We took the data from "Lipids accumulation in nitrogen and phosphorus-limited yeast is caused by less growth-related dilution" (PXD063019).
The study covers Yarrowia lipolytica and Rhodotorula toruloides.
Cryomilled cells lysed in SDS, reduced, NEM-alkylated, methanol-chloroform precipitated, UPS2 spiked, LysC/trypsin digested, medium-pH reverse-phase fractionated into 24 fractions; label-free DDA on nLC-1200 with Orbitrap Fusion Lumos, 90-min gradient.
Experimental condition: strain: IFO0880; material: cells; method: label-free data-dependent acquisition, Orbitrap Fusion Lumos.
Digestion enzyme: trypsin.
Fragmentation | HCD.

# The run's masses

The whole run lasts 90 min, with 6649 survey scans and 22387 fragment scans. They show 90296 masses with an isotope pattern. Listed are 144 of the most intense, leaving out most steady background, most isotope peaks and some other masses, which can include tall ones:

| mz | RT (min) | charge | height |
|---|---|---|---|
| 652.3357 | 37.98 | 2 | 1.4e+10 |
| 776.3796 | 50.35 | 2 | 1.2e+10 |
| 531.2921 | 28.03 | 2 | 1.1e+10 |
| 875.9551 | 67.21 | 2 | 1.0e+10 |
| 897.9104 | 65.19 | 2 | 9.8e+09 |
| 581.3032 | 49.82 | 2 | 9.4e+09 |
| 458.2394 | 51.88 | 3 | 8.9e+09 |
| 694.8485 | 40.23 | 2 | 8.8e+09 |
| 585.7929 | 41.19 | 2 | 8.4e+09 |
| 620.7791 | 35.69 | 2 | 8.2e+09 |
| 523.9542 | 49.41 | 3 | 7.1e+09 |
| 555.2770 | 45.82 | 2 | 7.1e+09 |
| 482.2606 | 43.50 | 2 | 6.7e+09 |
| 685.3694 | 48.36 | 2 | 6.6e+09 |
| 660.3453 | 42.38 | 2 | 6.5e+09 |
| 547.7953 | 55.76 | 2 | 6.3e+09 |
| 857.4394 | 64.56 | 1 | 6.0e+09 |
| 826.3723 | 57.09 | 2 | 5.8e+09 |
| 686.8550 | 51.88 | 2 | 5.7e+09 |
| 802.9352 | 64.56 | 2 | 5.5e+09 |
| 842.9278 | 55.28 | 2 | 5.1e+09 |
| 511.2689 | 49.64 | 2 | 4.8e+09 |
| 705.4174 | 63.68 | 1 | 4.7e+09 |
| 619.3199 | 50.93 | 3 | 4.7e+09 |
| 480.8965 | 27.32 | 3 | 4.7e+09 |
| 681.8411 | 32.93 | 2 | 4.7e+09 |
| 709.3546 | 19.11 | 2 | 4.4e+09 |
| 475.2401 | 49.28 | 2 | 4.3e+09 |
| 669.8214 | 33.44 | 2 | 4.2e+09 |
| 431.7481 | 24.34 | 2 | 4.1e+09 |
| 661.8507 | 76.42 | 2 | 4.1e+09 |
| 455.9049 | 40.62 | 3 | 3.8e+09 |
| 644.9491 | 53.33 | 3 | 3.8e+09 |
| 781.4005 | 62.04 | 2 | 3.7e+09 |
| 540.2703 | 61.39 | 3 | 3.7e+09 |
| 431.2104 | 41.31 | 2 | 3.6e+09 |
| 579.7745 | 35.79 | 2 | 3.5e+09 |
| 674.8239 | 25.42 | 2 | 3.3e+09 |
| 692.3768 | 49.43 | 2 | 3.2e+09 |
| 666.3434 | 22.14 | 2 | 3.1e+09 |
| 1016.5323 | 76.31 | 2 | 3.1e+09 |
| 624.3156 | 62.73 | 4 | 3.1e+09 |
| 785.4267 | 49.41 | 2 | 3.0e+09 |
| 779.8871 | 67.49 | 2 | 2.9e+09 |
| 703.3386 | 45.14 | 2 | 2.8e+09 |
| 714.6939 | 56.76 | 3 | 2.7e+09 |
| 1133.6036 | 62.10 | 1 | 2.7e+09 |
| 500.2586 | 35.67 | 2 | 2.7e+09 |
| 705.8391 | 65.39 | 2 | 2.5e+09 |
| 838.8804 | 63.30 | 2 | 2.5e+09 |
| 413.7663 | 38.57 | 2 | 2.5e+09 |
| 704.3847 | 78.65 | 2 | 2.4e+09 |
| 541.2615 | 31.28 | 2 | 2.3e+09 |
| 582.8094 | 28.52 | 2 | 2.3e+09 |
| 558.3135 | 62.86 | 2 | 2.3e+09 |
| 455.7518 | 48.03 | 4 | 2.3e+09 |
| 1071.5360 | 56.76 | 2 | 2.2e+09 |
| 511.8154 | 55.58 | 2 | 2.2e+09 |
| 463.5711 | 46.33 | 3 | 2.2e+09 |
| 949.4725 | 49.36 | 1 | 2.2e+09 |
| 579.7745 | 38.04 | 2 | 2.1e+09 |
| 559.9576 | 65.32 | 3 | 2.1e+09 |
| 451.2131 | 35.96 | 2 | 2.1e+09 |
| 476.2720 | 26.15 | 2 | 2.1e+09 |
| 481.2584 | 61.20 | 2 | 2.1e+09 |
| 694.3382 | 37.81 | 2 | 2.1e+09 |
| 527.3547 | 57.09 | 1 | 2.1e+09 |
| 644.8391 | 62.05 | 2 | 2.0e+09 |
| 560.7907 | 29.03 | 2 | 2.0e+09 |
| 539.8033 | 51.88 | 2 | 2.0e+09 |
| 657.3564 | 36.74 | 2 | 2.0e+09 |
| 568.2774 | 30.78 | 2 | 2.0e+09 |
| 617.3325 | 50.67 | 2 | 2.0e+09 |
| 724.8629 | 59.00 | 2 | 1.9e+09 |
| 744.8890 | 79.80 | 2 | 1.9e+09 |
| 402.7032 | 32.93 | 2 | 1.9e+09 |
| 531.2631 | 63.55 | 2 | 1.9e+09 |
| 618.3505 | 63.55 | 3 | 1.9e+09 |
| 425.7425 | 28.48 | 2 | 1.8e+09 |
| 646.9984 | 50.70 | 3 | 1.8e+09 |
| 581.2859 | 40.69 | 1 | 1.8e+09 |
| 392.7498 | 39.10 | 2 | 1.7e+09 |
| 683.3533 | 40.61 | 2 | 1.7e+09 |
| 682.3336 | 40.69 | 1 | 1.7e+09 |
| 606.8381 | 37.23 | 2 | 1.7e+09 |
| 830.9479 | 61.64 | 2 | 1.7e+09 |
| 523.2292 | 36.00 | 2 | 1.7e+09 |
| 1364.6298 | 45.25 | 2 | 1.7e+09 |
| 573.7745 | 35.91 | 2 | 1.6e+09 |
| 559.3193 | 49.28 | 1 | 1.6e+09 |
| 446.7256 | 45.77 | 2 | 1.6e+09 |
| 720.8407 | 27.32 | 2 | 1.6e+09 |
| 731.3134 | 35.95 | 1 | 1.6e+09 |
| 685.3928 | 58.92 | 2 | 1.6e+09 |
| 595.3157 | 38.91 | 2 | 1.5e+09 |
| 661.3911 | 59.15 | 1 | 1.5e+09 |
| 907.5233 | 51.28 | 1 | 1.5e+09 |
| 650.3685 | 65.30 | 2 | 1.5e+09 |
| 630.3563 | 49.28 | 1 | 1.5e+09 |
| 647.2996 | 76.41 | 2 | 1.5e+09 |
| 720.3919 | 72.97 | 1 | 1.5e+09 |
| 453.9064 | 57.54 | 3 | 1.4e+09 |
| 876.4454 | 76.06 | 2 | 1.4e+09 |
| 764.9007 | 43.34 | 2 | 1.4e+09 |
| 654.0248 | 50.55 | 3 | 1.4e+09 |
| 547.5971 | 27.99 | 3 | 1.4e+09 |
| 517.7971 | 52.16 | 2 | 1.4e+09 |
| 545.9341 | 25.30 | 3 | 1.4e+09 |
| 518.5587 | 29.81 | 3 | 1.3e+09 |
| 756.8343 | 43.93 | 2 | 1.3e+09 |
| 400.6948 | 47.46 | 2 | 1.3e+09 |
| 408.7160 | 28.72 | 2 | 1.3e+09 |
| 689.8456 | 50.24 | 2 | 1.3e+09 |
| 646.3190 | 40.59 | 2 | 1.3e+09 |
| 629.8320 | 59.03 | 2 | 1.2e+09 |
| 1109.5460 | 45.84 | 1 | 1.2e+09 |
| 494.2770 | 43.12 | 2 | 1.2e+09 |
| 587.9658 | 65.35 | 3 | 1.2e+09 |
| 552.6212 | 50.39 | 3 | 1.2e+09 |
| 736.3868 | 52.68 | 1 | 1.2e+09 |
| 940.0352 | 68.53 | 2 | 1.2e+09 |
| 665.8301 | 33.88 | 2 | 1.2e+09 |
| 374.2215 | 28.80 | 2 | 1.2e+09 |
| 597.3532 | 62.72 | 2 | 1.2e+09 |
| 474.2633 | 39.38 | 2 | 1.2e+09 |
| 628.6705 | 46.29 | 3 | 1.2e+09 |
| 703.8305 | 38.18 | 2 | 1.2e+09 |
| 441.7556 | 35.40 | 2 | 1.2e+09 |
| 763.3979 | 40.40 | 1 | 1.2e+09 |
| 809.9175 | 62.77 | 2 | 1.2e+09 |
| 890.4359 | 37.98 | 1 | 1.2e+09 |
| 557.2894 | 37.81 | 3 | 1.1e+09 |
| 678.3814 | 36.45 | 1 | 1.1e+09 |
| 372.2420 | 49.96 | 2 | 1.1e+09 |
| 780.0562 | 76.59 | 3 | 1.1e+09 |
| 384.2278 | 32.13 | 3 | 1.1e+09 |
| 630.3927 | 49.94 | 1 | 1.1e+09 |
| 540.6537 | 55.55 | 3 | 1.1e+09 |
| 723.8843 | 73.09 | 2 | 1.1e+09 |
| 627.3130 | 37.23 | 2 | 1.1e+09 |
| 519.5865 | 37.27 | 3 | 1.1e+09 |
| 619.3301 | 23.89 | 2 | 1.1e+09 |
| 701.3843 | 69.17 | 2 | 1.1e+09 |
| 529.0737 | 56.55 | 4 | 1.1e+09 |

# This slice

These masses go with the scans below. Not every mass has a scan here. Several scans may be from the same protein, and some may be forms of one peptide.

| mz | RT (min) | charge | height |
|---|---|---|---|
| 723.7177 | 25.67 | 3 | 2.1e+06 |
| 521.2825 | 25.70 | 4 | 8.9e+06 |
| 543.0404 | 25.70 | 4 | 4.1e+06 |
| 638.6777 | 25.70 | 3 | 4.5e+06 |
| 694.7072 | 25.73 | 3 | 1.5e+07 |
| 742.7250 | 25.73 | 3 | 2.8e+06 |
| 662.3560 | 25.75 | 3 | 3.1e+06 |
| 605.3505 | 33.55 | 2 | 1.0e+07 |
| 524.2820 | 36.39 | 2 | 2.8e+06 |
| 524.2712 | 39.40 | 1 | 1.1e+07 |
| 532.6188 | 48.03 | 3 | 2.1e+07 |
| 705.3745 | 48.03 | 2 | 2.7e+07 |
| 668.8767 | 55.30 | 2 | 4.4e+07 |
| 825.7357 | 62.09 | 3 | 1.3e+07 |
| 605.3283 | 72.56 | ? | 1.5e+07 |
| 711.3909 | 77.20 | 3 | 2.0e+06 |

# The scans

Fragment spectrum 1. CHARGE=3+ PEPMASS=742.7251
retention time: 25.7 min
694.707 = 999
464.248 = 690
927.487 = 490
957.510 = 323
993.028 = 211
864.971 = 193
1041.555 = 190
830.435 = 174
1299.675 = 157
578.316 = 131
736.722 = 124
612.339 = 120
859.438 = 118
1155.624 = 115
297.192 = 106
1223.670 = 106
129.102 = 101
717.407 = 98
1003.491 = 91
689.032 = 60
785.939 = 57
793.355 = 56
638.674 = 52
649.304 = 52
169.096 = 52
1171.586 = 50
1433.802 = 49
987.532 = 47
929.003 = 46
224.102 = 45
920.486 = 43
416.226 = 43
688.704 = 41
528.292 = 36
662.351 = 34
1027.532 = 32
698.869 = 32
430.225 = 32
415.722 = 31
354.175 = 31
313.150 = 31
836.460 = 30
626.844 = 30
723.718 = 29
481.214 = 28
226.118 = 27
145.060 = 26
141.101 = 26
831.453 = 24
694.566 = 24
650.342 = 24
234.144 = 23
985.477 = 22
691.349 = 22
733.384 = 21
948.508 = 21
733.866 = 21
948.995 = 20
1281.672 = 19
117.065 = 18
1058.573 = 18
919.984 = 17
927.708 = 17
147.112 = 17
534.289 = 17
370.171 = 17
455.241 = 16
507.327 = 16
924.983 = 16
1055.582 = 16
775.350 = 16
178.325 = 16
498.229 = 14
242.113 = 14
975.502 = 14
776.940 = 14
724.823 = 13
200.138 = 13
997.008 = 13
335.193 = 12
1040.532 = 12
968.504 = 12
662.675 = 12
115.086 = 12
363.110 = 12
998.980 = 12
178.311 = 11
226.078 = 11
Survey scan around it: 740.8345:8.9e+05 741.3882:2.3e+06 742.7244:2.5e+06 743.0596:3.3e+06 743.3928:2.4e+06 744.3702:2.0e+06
Fragment annotation: {"147.112": "y1", "234.144": "y2", "335.193": "y3", "534.289": "y5", "662.351": "y6", "733.384": "y7", "830.435": "y8", "415.722": "y8^2", "927.487": "y9", "464.248": "y9^2", "1055.582": "y10", "528.292": "y10^2", "1223.670": "y12", "612.339": "y12^2", "1433.802": "y14", "717.407": "y14^2", "785.939": "y15^2", "836.460": "y16^2", "864.971": "y17^2", "929.003": "y18^2", "957.510": "y19^2", "993.028": "y20^2", "1041.555": "y21^2", "694.707": "y21^3", "723.718": "y22^3", "145.060": "b2", "242.113": "b3", "313.150": "b4", "370.171": "b5", "498.229": "b6", "793.355": "b9", "1003.491": "b11", "1171.586": "b13", "1299.675": "b14", "650.342": "b14^2", "698.869": "b15^2", "997.008": "b21^2", "1040.532": "b22^2", "129.102": "y1-H2O", "455.241": "y9-H2O^2", "776.940": "y15-H2O^2", "920.486": "y18-NH3^2", "948.508": "y19-H2O^2", "948.995": "y19-NH3^2", "224.102": "b3-H2O", "775.350": "b9-H2O", "985.477": "b11-H2O", "1281.672": "b14-H2O", "117.065": "a2", "975.502": "a11", "736.722": "prec-H2O^3", "141.101": "int(PA-CO)", "169.096": "int(PA)", "200.138": "int(AK)", "226.118": "int(PAG)", "297.192": "int(PAK)", "354.175": "int(PAGQ)", "507.327": "int(PLPAK)"}
Assignment: GSPAGQGTHPLPAKPPAQAQTSK
Match probability: 99%

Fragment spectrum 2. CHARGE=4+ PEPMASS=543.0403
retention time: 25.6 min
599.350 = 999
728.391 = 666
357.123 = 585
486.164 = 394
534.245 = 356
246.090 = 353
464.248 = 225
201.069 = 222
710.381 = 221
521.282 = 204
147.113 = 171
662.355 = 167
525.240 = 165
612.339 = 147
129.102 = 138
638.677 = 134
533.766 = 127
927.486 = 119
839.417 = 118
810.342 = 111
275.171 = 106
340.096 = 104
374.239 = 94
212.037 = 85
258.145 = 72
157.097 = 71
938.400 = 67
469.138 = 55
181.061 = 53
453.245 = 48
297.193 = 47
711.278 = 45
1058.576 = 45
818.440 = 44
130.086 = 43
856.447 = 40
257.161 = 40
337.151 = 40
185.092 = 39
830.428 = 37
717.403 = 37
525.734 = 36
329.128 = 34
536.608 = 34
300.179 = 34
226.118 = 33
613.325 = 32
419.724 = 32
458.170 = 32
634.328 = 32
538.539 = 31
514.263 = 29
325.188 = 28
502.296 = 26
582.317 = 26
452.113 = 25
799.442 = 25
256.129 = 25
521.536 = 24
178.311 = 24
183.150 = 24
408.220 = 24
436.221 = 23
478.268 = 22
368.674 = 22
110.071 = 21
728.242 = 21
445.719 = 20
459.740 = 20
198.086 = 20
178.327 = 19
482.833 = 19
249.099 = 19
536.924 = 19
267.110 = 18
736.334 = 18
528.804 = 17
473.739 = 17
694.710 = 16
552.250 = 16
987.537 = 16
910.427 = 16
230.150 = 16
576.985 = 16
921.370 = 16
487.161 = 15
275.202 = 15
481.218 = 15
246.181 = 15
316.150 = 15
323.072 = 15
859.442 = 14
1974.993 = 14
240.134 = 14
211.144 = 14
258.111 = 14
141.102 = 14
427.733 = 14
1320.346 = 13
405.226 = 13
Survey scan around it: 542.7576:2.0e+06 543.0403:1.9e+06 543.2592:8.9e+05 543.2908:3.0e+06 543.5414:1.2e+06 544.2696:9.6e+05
Relative to scan 1, the neutral mass is about 57.02 Da lighter. The two peak together, so the shorter may have broken off the longer in the ion source. The peaks in common include that scan's y1, y6, y8, y9, y9^2, y12^2, y14^2 and y21^3. Shifted by that mass: scan 1's b3 to 185.092 (b2 here), b4 to 256.129 (b3 here), b9 to 736.334 (b8 here).
Fragment annotation: {"147.113": "y1", "662.355": "y6", "830.428": "y8", "927.486": "y9", "464.248": "y9^2", "612.339": "y12^2", "717.403": "y14^2", "576.985": "y17^3", "638.677": "y19^3", "694.710": "y21^3", "521.282": "y21^4", "185.092": "b2", "256.129": "b3", "736.334": "b8", "368.674": "b8^2", "473.739": "b10^2", "818.440": "b17^2", "129.102": "y1-H2O", "130.086": "y1-NH3", "856.447": "y17-NH3^2", "613.325": "b13-NH3^2", "710.381": "b15-NH3^2", "157.097": "a2", "538.539": "prec-H2O^4", "226.118": "int(PAG)", "297.193": "int(PAK)", "110.071": "immonium H", "521.536": "y21^4 isotope"}
Assignment: SPAGQGTHPLPAKPPAQAQTSK
Match probability: 99%

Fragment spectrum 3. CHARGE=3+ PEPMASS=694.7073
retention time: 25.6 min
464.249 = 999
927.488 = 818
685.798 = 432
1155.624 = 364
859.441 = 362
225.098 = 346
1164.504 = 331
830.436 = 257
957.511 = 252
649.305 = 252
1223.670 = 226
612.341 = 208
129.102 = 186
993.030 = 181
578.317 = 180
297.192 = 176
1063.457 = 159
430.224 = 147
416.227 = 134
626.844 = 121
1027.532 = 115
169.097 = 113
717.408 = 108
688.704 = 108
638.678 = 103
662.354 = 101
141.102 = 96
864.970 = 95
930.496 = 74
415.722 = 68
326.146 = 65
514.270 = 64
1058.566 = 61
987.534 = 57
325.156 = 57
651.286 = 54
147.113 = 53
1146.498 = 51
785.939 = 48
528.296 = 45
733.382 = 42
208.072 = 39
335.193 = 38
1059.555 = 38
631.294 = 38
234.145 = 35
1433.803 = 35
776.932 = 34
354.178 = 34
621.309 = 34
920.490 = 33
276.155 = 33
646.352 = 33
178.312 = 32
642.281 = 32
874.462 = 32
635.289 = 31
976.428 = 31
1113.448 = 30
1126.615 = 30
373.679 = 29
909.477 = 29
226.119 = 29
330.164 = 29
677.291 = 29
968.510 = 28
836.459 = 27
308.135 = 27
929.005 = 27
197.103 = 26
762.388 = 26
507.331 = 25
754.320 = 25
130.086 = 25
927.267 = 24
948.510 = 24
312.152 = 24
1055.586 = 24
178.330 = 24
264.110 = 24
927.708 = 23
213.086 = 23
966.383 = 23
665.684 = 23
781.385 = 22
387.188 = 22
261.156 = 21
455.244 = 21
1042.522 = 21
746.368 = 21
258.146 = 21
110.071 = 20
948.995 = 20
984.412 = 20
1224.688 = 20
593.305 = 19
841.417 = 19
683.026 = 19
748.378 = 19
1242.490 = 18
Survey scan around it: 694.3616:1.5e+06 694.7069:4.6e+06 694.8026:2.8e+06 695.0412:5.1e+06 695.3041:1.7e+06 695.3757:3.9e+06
Against scan 2, this peptide measures about 87.03 Da lighter. The two peak together, so the shorter may have broken off the longer in the ion source. Shared peaks include that scan's y1, y6, y8, y9, y9^2, y12^2, y14^2 and y19^3. Shifted by that mass, divided by the ion's charge: scan 2's b3 to 169.097 (b2 here), b8 to 649.305 (b7 here), b8^2 to 325.156 (b7^2 here), b10^2 to 430.224 (b9^2 here).
Fragment annotation: {"147.113": "y1", "234.145": "y2", "335.193": "y3", "662.354": "y6", "733.382": "y7", "830.436": "y8", "415.722": "y8^2", "927.488": "y9", "464.249": "y9^2", "1055.586": "y10", "528.296": "y10^2", "1126.615": "y11", "1223.670": "y12", "612.341": "y12^2", "1433.803": "y14", "717.408": "y14^2", "785.939": "y15^2", "836.459": "y16^2", "864.970": "y17^2", "929.005": "y18^2", "957.511": "y19^2", "638.678": "y19^3", "993.030": "y20^2", "169.097": "b2", "226.119": "b3", "354.178": "b4", "649.305": "b7", "325.156": "b7^2", "373.679": "b8^2", "859.441": "b9", "430.224": "b9^2", "1027.532": "b11", "514.270": "b11^2", "1155.624": "b12", "578.317": "b12^2", "626.844": "b13^2", "874.462": "b18^2", "968.510": "b20^2", "129.102": "y1-H2O", "130.086": "y1-NH3", "909.477": "y9-H2O", "455.244": "y9-H2O^2", "776.932": "y15-H2O^2", "920.490": "y18-NH3^2", "948.510": "y19-H2O^2", "948.995": "y19-NH3^2", "631.294": "b7-H2O", "141.102": "a2", "621.309": "a7", "688.704": "prec-H2O^3", "297.192": "int(PAK)", "507.331": "int(PLPAK)", "593.305": "int(PPAQAQ)", "110.071": "immonium H"}
Assignment: PAGQGTHPLPAKPPAQAQTSK
Match probability: 99%

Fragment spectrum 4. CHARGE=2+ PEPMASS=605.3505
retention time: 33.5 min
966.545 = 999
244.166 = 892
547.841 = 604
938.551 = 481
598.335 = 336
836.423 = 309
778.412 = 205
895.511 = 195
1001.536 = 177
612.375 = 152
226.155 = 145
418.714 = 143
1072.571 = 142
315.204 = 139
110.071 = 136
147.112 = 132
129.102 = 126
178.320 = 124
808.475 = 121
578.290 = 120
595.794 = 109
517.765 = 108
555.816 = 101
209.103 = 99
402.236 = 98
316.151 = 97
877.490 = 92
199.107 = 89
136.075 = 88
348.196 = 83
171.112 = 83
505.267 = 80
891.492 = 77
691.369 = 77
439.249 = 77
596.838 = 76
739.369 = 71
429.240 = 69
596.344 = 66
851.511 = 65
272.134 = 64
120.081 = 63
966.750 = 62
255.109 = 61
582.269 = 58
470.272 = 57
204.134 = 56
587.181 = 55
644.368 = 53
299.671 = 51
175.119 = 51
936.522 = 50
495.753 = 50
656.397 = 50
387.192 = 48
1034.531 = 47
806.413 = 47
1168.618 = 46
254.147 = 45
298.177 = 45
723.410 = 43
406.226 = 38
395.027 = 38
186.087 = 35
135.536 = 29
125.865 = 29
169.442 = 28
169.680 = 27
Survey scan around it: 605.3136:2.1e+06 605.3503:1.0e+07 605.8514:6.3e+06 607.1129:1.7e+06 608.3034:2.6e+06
Fragment annotation: {"147.112": "y1", "244.166": "y2", "315.204": "y3", "402.236": "y4", "612.375": "y6", "938.551": "y9", "547.841": "y10^2", "272.134": "b2", "470.272": "b4", "598.335": "b5", "299.671": "b5^2", "348.196": "b6^2", "808.475": "b7", "895.511": "b8", "966.545": "b9", "129.102": "y1-H2O", "226.155": "y2-H2O", "298.177": "y3-NH3", "723.410": "y7-NH3", "255.109": "b2-NH3", "877.490": "b8-H2O", "439.249": "b8-H2O^2", "596.344": "prec-H2O^2", "596.838": "prec-NH3^2"}
Assignment: DRVVQPLSAPK
Match probability: 99%

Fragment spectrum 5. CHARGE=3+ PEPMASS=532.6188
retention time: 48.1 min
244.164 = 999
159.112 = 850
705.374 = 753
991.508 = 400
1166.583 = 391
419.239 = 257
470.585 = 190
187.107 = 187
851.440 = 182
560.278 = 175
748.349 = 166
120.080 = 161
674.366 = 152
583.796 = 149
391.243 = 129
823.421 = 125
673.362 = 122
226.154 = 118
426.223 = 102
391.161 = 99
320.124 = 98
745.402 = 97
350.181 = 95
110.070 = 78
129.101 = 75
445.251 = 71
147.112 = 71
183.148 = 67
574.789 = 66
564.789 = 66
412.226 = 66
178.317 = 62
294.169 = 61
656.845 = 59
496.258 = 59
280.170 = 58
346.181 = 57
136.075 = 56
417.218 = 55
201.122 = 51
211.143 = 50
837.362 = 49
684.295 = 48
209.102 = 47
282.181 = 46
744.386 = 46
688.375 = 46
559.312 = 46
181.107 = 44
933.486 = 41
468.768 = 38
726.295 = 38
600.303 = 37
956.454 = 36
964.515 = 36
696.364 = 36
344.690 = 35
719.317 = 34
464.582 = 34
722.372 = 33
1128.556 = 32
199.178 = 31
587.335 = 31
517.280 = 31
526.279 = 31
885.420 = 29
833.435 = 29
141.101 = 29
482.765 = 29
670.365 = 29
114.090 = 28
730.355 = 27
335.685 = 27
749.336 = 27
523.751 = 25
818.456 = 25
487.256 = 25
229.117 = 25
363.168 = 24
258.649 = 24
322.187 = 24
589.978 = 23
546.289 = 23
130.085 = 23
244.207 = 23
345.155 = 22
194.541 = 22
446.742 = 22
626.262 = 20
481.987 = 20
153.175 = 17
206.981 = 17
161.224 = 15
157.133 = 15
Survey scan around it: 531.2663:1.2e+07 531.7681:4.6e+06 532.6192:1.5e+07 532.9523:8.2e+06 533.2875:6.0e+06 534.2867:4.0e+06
Fragment annotation: {"147.112": "y1", "244.164": "y2", "559.312": "y5", "722.372": "y6", "823.421": "y7", "991.508": "y9", "496.258": "y9^2", "1128.556": "y10", "564.789": "y10^2", "600.303": "y11^2", "656.845": "y12^2", "705.374": "y13^2", "470.585": "y13^3", "187.107": "b2", "129.101": "y1-H2O", "130.085": "y1-NH3", "226.154": "y2-H2O", "487.256": "y9-H2O^2", "696.364": "y13-H2O^2", "587.335": "b6-H2O", "294.169": "b6-H2O^2", "159.112": "a2", "181.107": "int(AH-CO)", "183.148": "int(PL-CO)", "201.122": "int(LS)", "209.102": "int(AH)", "211.143": "int(PL)", "282.181": "int(PLA)", "322.187": "int(LAH)", "419.239": "int(PLAH)", "546.289": "int(PATYL)", "110.070": "immonium H", "136.075": "immonium Y"}
Assignment: SVPLAHPATYLSDPK
Match probability: 99%

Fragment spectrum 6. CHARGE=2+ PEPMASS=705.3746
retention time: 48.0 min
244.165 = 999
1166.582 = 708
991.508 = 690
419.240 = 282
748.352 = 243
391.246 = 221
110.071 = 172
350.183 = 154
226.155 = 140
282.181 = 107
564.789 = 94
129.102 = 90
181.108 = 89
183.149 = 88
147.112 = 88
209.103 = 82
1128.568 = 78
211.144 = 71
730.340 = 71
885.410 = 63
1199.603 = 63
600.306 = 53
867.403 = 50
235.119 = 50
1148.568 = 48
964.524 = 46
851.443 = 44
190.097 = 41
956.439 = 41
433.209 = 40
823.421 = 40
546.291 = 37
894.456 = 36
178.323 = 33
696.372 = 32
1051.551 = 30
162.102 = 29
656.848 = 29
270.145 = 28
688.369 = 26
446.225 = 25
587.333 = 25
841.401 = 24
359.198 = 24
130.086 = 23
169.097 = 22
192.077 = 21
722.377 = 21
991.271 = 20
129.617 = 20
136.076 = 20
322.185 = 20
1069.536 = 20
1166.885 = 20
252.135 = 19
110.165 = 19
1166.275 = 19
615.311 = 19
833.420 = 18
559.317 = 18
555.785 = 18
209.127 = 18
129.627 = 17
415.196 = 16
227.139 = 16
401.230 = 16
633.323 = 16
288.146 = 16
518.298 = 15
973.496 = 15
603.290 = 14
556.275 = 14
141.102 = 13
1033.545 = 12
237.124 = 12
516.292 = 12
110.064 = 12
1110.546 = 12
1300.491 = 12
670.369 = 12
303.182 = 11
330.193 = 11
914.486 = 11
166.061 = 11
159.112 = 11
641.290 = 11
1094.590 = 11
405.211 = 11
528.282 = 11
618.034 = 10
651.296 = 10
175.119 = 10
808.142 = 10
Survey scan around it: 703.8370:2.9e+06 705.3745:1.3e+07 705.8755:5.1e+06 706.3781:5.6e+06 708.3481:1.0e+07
Against scan 5, this peptide measures about 186.10 Da lighter. The two peak together, so the shorter may have broken off the longer in the ion source. Shared peaks include that scan's y2, y6, y7, y9, y10, y10^2, y11^2 and y12^2.
Fragment annotation: {"147.112": "y1", "244.165": "y2", "446.225": "y4", "722.377": "y6", "823.421": "y7", "894.456": "y8", "991.508": "y9", "1128.568": "y10", "564.789": "y10^2", "1199.603": "y11", "600.306": "y11^2", "656.848": "y12^2", "211.144": "b2", "282.181": "b3", "419.240": "b4", "516.292": "b5", "587.333": "b6", "851.443": "b8", "964.524": "b9", "1051.551": "b10", "1166.582": "b11", "129.102": "y1-H2O", "130.086": "y1-NH3", "226.155": "y2-H2O", "227.139": "y2-NH3", "973.496": "y9-H2O", "1110.546": "y10-H2O", "555.785": "y10-H2O^2", "556.275": "y10-NH3^2", "401.230": "b4-H2O", "670.369": "b7-H2O", "1033.545": "b10-H2O", "1148.568": "b11-H2O", "183.149": "a2", "391.246": "a4", "696.372": "prec-H2O^2", "141.102": "int(PA-CO)", "169.097": "int(PA)", "181.108": "int(AH-CO)", "209.103": "int(AH)", "235.119": "int(HP)", "252.135": "int(PAT-H2O)", "270.145": "int(PAT)", "322.185": "int(LAH)", "433.209": "int(PATY)", "546.291": "int(PATYL)", "633.323": "int(PATYLS)", "110.071": "immonium H", "136.076": "immonium Y"}
Assignment: PLAHPATYLSDPK
Match probability: 99%

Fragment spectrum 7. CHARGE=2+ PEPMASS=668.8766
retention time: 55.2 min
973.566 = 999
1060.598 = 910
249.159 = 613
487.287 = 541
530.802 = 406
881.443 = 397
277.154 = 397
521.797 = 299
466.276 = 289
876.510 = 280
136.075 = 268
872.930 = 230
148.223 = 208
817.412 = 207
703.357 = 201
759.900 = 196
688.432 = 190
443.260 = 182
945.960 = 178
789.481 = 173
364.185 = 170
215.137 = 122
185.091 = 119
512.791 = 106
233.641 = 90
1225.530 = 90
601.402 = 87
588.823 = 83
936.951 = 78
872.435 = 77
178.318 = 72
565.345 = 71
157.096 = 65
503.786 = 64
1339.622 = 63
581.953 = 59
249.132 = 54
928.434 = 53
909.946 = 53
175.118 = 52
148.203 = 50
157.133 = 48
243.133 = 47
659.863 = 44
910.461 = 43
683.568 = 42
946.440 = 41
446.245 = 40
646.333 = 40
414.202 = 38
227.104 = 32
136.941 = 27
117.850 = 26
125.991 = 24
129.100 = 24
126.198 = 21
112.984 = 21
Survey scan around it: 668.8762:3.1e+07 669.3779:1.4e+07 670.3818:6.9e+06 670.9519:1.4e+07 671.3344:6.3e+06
Fragment annotation: {"175.118": "y1", "601.402": "y5", "688.432": "y6", "789.481": "y7", "876.510": "y8", "973.566": "y9", "487.287": "y9^2", "1060.598": "y10", "530.802": "y10^2", "277.154": "b2", "364.185": "b3", "521.797": "y10-H2O^2", "249.159": "a2", "157.096": "int(SP-CO)", "185.091": "int(SP)", "136.075": "immonium Y"}
Assignment: YLSPSTSTVIIR
Match probability: 99%

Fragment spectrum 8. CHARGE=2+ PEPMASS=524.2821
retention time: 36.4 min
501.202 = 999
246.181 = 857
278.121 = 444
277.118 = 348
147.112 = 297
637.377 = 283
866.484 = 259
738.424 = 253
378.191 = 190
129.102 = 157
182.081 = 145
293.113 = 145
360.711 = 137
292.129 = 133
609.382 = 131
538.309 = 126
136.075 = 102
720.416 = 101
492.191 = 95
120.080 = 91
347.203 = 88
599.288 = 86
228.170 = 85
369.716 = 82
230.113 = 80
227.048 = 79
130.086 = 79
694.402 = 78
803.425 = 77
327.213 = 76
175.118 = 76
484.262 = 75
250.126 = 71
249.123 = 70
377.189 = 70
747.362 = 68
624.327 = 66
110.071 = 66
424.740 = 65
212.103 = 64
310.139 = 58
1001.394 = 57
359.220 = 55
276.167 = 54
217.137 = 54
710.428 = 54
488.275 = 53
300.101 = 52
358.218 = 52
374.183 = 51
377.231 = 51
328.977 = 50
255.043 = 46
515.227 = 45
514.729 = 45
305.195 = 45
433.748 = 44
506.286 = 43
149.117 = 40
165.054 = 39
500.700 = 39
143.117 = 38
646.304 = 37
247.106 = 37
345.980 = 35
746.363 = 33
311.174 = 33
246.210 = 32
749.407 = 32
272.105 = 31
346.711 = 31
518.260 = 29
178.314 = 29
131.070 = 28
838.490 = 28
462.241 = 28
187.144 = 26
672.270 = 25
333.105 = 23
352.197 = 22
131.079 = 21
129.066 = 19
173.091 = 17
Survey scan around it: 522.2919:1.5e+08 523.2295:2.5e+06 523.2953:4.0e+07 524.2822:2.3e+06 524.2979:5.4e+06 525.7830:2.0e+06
Fragment annotation: {"182.081": "y1", "310.139": "y2", "327.213": "b3", "538.309": "b5", "637.377": "b6", "738.424": "b7", "369.716": "b7^2", "866.484": "b8", "433.748": "b8^2", "292.129": "y2-H2O", "293.113": "y2-NH3", "720.416": "b7-H2O", "360.711": "b7-H2O^2", "424.740": "b8-H2O^2", "143.117": "a2", "609.382": "a6", "710.428": "a7", "838.490": "a8", "136.075": "immonium Y"}
Assignment: GLRPNVTQY
Match probability: 98%

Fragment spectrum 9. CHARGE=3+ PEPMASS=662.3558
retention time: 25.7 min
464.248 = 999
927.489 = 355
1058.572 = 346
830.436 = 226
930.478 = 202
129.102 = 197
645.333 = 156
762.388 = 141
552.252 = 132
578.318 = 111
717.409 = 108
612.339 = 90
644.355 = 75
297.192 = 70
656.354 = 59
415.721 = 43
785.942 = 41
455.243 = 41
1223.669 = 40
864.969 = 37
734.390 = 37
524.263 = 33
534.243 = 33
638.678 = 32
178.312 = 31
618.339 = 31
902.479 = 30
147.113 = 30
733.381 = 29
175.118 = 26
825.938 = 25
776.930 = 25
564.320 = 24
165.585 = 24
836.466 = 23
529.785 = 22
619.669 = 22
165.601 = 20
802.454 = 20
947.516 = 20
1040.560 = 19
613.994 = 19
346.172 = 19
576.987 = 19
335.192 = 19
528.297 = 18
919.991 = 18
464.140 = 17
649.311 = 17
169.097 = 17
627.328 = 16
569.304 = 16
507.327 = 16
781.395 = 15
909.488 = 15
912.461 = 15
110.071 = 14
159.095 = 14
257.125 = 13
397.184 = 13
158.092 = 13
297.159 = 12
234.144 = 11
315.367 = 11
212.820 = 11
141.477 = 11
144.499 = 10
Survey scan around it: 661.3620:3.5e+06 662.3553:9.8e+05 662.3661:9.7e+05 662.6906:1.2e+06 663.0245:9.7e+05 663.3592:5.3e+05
Relative to scan 3, the neutral mass is about 97.05 Da lighter. The two peak together, so the shorter may have broken off the longer in the ion source. The peaks in common include scan 3's y10^2, y12, y12^2, y14^2, y15^2, y16^2, y17^2 and y19^3. Moved by the same mass: that scan's b4 to 257.125 (b3 here), b7 to 552.252 (b6 here), b9 to 762.388 (b8 here), b11 to 930.478 (b10 here), b12 to 1058.572 (b11 here).
Fragment annotation: {"147.113": "y1", "234.144": "y2", "335.192": "y3", "733.381": "y7", "830.436": "y8", "415.721": "y8^2", "927.489": "y9", "464.248": "y9^2", "528.297": "y10^2", "1223.669": "y12", "612.339": "y12^2", "717.409": "y14^2", "785.942": "y15^2", "836.466": "y16^2", "864.969": "y17^2", "576.987": "y17^3", "619.669": "y18^3", "638.678": "y19^3", "257.125": "b3", "552.252": "b6", "649.311": "b7", "762.388": "b8", "930.478": "b10", "1058.572": "b11", "529.785": "b11^2", "578.318": "b12^2", "825.938": "b17^2", "129.102": "y1-H2O", "159.095": "y3-H2O^2", "455.243": "y9-H2O^2", "776.930": "y15-H2O^2", "397.184": "b5-H2O", "534.243": "b6-H2O", "912.461": "b10-H2O", "1040.560": "b11-H2O", "734.390": "a8", "902.479": "a10", "656.354": "prec-H2O^3", "169.097": "int(PA)", "297.192": "int(PAK)", "507.327": "int(PLPAK)", "110.071": "immonium H"}
Assignment: AGQGTHPLPAKPPAQAQTSK
Match probability: 99%

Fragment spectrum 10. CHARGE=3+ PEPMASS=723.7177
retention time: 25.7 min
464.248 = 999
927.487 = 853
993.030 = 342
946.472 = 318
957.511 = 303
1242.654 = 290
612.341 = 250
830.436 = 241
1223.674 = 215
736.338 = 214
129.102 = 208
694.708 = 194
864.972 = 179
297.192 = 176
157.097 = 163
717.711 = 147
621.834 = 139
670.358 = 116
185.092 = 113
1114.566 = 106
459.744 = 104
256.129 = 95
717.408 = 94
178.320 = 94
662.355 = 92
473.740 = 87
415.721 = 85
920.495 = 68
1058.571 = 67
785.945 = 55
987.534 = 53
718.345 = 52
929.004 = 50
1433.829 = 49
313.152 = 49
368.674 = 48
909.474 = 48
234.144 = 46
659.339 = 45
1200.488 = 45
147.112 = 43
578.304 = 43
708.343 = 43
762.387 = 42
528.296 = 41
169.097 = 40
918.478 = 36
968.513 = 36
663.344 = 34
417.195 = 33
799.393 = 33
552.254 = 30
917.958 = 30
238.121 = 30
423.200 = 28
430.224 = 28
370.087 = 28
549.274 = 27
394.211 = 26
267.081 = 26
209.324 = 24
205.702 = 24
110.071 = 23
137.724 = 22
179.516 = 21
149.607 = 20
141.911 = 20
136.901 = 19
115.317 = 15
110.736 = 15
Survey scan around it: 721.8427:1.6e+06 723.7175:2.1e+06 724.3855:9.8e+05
Same neutral mass as scan 2, at another charge and at about the same time. Shared peaks include scan 2's b10^2, y1, y8, y9, y9^2, y12^2, y14^2 and y21^3.
Fragment annotation: {"147.112": "y1", "234.144": "y2", "830.436": "y8", "415.721": "y8^2", "927.487": "y9", "464.248": "y9^2", "528.296": "y10^2", "1223.674": "y12", "612.341": "y12^2", "717.408": "y14^2", "785.945": "y15^2", "864.972": "y17^2", "929.004": "y18^2", "957.511": "y19^2", "993.030": "y20^2", "662.355": "y20^3", "694.708": "y21^3", "185.092": "b2", "256.129": "b3", "313.152": "b4", "736.338": "b8", "368.674": "b8^2", "417.195": "b9^2", "946.472": "b10", "473.740": "b10^2", "1114.566": "b12", "1242.654": "b13", "621.834": "b13^2", "670.358": "b14^2", "968.513": "b20^2", "129.102": "y1-H2O", "909.474": "y9-H2O", "920.495": "y18-NH3^2", "238.121": "b3-H2O", "423.200": "b5-H2O", "549.274": "b12-NH3^2", "157.097": "a2", "708.343": "a8", "918.478": "a10", "717.711": "prec-H2O^3", "169.097": "int(PA)", "297.192": "int(PAK)", "394.211": "int(PPAQ)", "110.071": "immonium H"}
Assignment: SPAGQGTHPLPAKPPAQAQTSK
Match probability: 99%

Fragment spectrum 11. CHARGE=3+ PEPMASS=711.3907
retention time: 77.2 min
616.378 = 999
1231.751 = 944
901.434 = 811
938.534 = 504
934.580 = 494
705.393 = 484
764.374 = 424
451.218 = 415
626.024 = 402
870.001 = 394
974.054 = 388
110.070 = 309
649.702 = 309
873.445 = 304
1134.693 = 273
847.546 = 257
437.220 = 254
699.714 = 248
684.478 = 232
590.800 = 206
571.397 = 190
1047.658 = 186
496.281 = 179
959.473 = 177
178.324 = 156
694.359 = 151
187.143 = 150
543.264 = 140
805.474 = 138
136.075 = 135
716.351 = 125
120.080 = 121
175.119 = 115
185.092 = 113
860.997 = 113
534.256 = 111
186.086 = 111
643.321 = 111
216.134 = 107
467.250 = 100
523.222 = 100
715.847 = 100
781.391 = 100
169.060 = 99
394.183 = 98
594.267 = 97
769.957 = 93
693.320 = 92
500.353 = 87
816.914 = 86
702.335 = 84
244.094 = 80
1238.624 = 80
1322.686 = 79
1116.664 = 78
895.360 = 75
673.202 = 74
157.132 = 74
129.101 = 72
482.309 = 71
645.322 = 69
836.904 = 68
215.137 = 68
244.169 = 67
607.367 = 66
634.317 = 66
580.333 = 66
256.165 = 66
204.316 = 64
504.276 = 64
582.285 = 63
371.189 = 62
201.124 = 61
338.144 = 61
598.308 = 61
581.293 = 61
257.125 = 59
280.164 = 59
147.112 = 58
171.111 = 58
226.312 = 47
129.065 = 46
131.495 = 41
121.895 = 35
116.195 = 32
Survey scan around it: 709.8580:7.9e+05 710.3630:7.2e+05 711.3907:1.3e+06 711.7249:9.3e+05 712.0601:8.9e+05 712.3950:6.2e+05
Fragment annotation: {"175.119": "y1", "500.353": "y4", "571.397": "y5", "684.478": "y6", "847.546": "y7", "934.580": "y8", "1047.658": "y9", "1134.693": "y10", "1231.751": "y11", "616.378": "y11^2", "769.957": "y14^2", "805.474": "y15^2", "870.001": "y16^2", "938.534": "y17^2", "626.024": "y17^3", "974.054": "y18^2", "649.702": "y18^3", "186.086": "b2", "257.125": "b3", "394.183": "b4", "523.222": "b5", "594.267": "b6", "764.374": "b8", "901.434": "b9", "451.218": "b9^2", "543.264": "b11^2", "643.321": "b13^2", "781.391": "b15^2", "816.914": "b16^2", "873.445": "b17^2", "1116.664": "y10-H2O", "607.367": "y11-H2O^2", "860.997": "y16-H2O^2", "169.060": "b2-NH3", "534.256": "b11-H2O^2", "590.800": "b12-H2O^2", "634.317": "b13-H2O^2", "715.847": "b14-H2O^2", "705.393": "prec-H2O^3", "129.065": "int(AG)", "185.092": "int(PS)", "201.124": "int(SL)", "110.070": "immonium H", "136.075": "immonium Y", "716.351": "b14-H2O^2 isotope"}
Assignment: GQAHEAGLHPSLSYLALIVR
Match probability: 99%

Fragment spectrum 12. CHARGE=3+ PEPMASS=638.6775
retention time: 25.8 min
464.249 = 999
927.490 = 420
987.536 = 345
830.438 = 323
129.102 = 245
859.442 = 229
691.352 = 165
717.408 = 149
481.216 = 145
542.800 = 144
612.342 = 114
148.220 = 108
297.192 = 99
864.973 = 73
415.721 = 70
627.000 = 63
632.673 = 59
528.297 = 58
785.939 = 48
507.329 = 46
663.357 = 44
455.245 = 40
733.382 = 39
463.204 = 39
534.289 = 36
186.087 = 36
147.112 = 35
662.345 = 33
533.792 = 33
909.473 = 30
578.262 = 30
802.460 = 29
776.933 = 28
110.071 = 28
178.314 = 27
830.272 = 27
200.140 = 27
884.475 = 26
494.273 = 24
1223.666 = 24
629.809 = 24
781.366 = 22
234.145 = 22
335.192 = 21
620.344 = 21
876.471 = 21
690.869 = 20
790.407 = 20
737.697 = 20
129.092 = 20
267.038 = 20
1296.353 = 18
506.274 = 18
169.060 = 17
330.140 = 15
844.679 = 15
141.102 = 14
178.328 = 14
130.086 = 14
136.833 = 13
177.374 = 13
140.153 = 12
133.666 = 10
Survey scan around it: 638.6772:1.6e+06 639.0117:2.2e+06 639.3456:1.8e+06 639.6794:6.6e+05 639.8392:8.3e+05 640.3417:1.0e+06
Relative to scan 9, the neutral mass is about 71.03 Da lighter. Shared peaks include scan 9's y9, y9^2, y10^2, y12, y12^2, y14^2, y15^2 and y17^2. Shifted by that mass: that scan's b3 to 186.087 (b2 here), b6 to 481.216 (b5 here), b7 to 578.262 (b6 here), b8 to 691.352 (b7 here), b10 to 859.442 (b9 here).
Fragment annotation: {"147.112": "y1", "234.145": "y2", "335.192": "y3", "534.289": "y5", "662.345": "y6", "733.382": "y7", "830.438": "y8", "415.721": "y8^2", "927.490": "y9", "464.249": "y9^2", "528.297": "y10^2", "1223.666": "y12", "612.342": "y12^2", "717.408": "y14^2", "785.939": "y15^2", "864.973": "y17^2", "186.087": "b2", "481.216": "b5", "578.262": "b6", "691.352": "b7", "859.442": "b9", "987.536": "b10", "494.273": "b10^2", "542.800": "b11^2", "690.869": "b14^2", "129.102": "y1-H2O", "130.086": "y1-NH3", "909.473": "y9-H2O", "455.245": "y9-H2O^2", "776.933": "y15-H2O^2", "169.060": "b2-NH3", "463.204": "b5-H2O", "533.792": "b11-H2O^2", "663.357": "a7", "632.673": "prec-H2O^3", "200.140": "int(AK)", "297.192": "int(PAK)", "507.329": "int(PLPAK)", "110.071": "immonium H"}
Assignment: GQGTHPLPAKPPAQAQTSK
Match probability: 99%

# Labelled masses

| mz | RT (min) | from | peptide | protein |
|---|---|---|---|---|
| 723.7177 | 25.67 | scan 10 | SPAGQGTHPLPAKPPAQAQTSK | BY PROTMAP: gi|472584191|gb|EMS21797.1| RNA-binding protein [Rhodosporidium toruloides NP11] (A0A0K3CL48) |
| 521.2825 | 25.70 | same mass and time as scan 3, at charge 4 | PAGQGTHPLPAKPPAQAQTSK | BY PROTMAP: gi|472584191|gb|EMS21797.1| RNA-binding protein [Rhodosporidium toruloides NP11] (A0A0K3CL48) |
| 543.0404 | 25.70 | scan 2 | SPAGQGTHPLPAKPPAQAQTSK | BY PROTMAP: gi|472584191|gb|EMS21797.1| RNA-binding protein [Rhodosporidium toruloides NP11] (A0A0K3CL48) |
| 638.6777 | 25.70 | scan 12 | GQGTHPLPAKPPAQAQTSK | BY PROTMAP: gi|472584191|gb|EMS21797.1| RNA-binding protein [Rhodosporidium toruloides NP11] (A0A0K3CL48) |
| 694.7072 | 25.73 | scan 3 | PAGQGTHPLPAKPPAQAQTSK | BY PROTMAP: gi|472584191|gb|EMS21797.1| RNA-binding protein [Rhodosporidium toruloides NP11] (A0A0K3CL48) |
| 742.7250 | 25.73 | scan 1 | GSPAGQGTHPLPAKPPAQAQTSK | BY PROTMAP: gi|472584191|gb|EMS21797.1| RNA-binding protein [Rhodosporidium toruloides NP11] (A0A0K3CL48) |
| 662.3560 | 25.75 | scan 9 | AGQGTHPLPAKPPAQAQTSK | BY PROTMAP: gi|472584191|gb|EMS21797.1| RNA-binding protein [Rhodosporidium toruloides NP11] (A0A0K3CL48) |
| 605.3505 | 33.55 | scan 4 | DRVVQPLSAPK | BY PROTMAP: gi|472586206|gb|EMS23734.1| MOSC domain containing protein [Rhodosporidium toruloides NP11] gi|647397708|emb|CDR40944.1| RHTO0S05e09406g1_1 [Rhodosporidium toruloides] (A0A0K3CMM1) |
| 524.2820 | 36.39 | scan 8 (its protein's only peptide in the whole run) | GLRPNVTQY | Nascent polypeptide-associated complex subunit alpha-like UBA domain-containing protein (A0A2T0A7P1) (rests on one peptide) |
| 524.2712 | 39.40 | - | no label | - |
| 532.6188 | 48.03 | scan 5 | SVPLAHPATYLSDPK | BY PROTMAP: gi|472586206|gb|EMS23734.1| MOSC domain containing protein [Rhodosporidium toruloides NP11] gi|647397708|emb|CDR40944.1| RHTO0S05e09406g1_1 [Rhodosporidium toruloides] (A0A0K3CMM1) |
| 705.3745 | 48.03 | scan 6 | PLAHPATYLSDPK | BY PROTMAP: gi|472586206|gb|EMS23734.1| MOSC domain containing protein [Rhodosporidium toruloides NP11] gi|647397708|emb|CDR40944.1| RHTO0S05e09406g1_1 [Rhodosporidium toruloides] (A0A0K3CMM1) |
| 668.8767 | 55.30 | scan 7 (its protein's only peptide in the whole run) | YLSPSTSTVIIR | Ribonuclease P/MRP protein subunit POP5 (A0A061BHI3) (rests on one peptide) |
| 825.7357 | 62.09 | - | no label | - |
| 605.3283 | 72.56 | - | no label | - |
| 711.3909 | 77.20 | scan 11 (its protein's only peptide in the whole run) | GQAHEAGLHPSLSYLALIVR | BY PROTMAP: gi|472588404|gb|EMS25876.1| butirosin biosynthesis, BtrG-like protein [Rhodosporidium toruloides NP11] gi|647396195|emb|CDR38219.1| RHTO0S03e06106g1_1 [Rhodosporidium toruloides] (A0A0K3CC70) (rests on one peptide) |

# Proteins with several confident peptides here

- Scans 1, 2, 3, 9, 10 and 12: 5 peptides of BY PROTMAP: gi|472584191|gb|EMS21797.1| RNA-binding protein [Rhodosporidium toruloides NP11] (FGENESH: predicted gene_10.115, A0A0K3CL48). These scans cover residues 474-496 of its 939 residues.
- Scans 4, 5 and 6: 3 peptides of BY PROTMAP: gi|472586206|gb|EMS23734.1| MOSC domain containing protein [Rhodosporidium toruloides NP11] gi|647397708|emb|CDR40944.1| RHTO0S05e09406g1_1 [Rhodosporidium toruloides] (FGENESH: predicted gene_12.249, A0A0K3CMM1). These scans cover residues 100-114 and 295-305 of its 350 residues.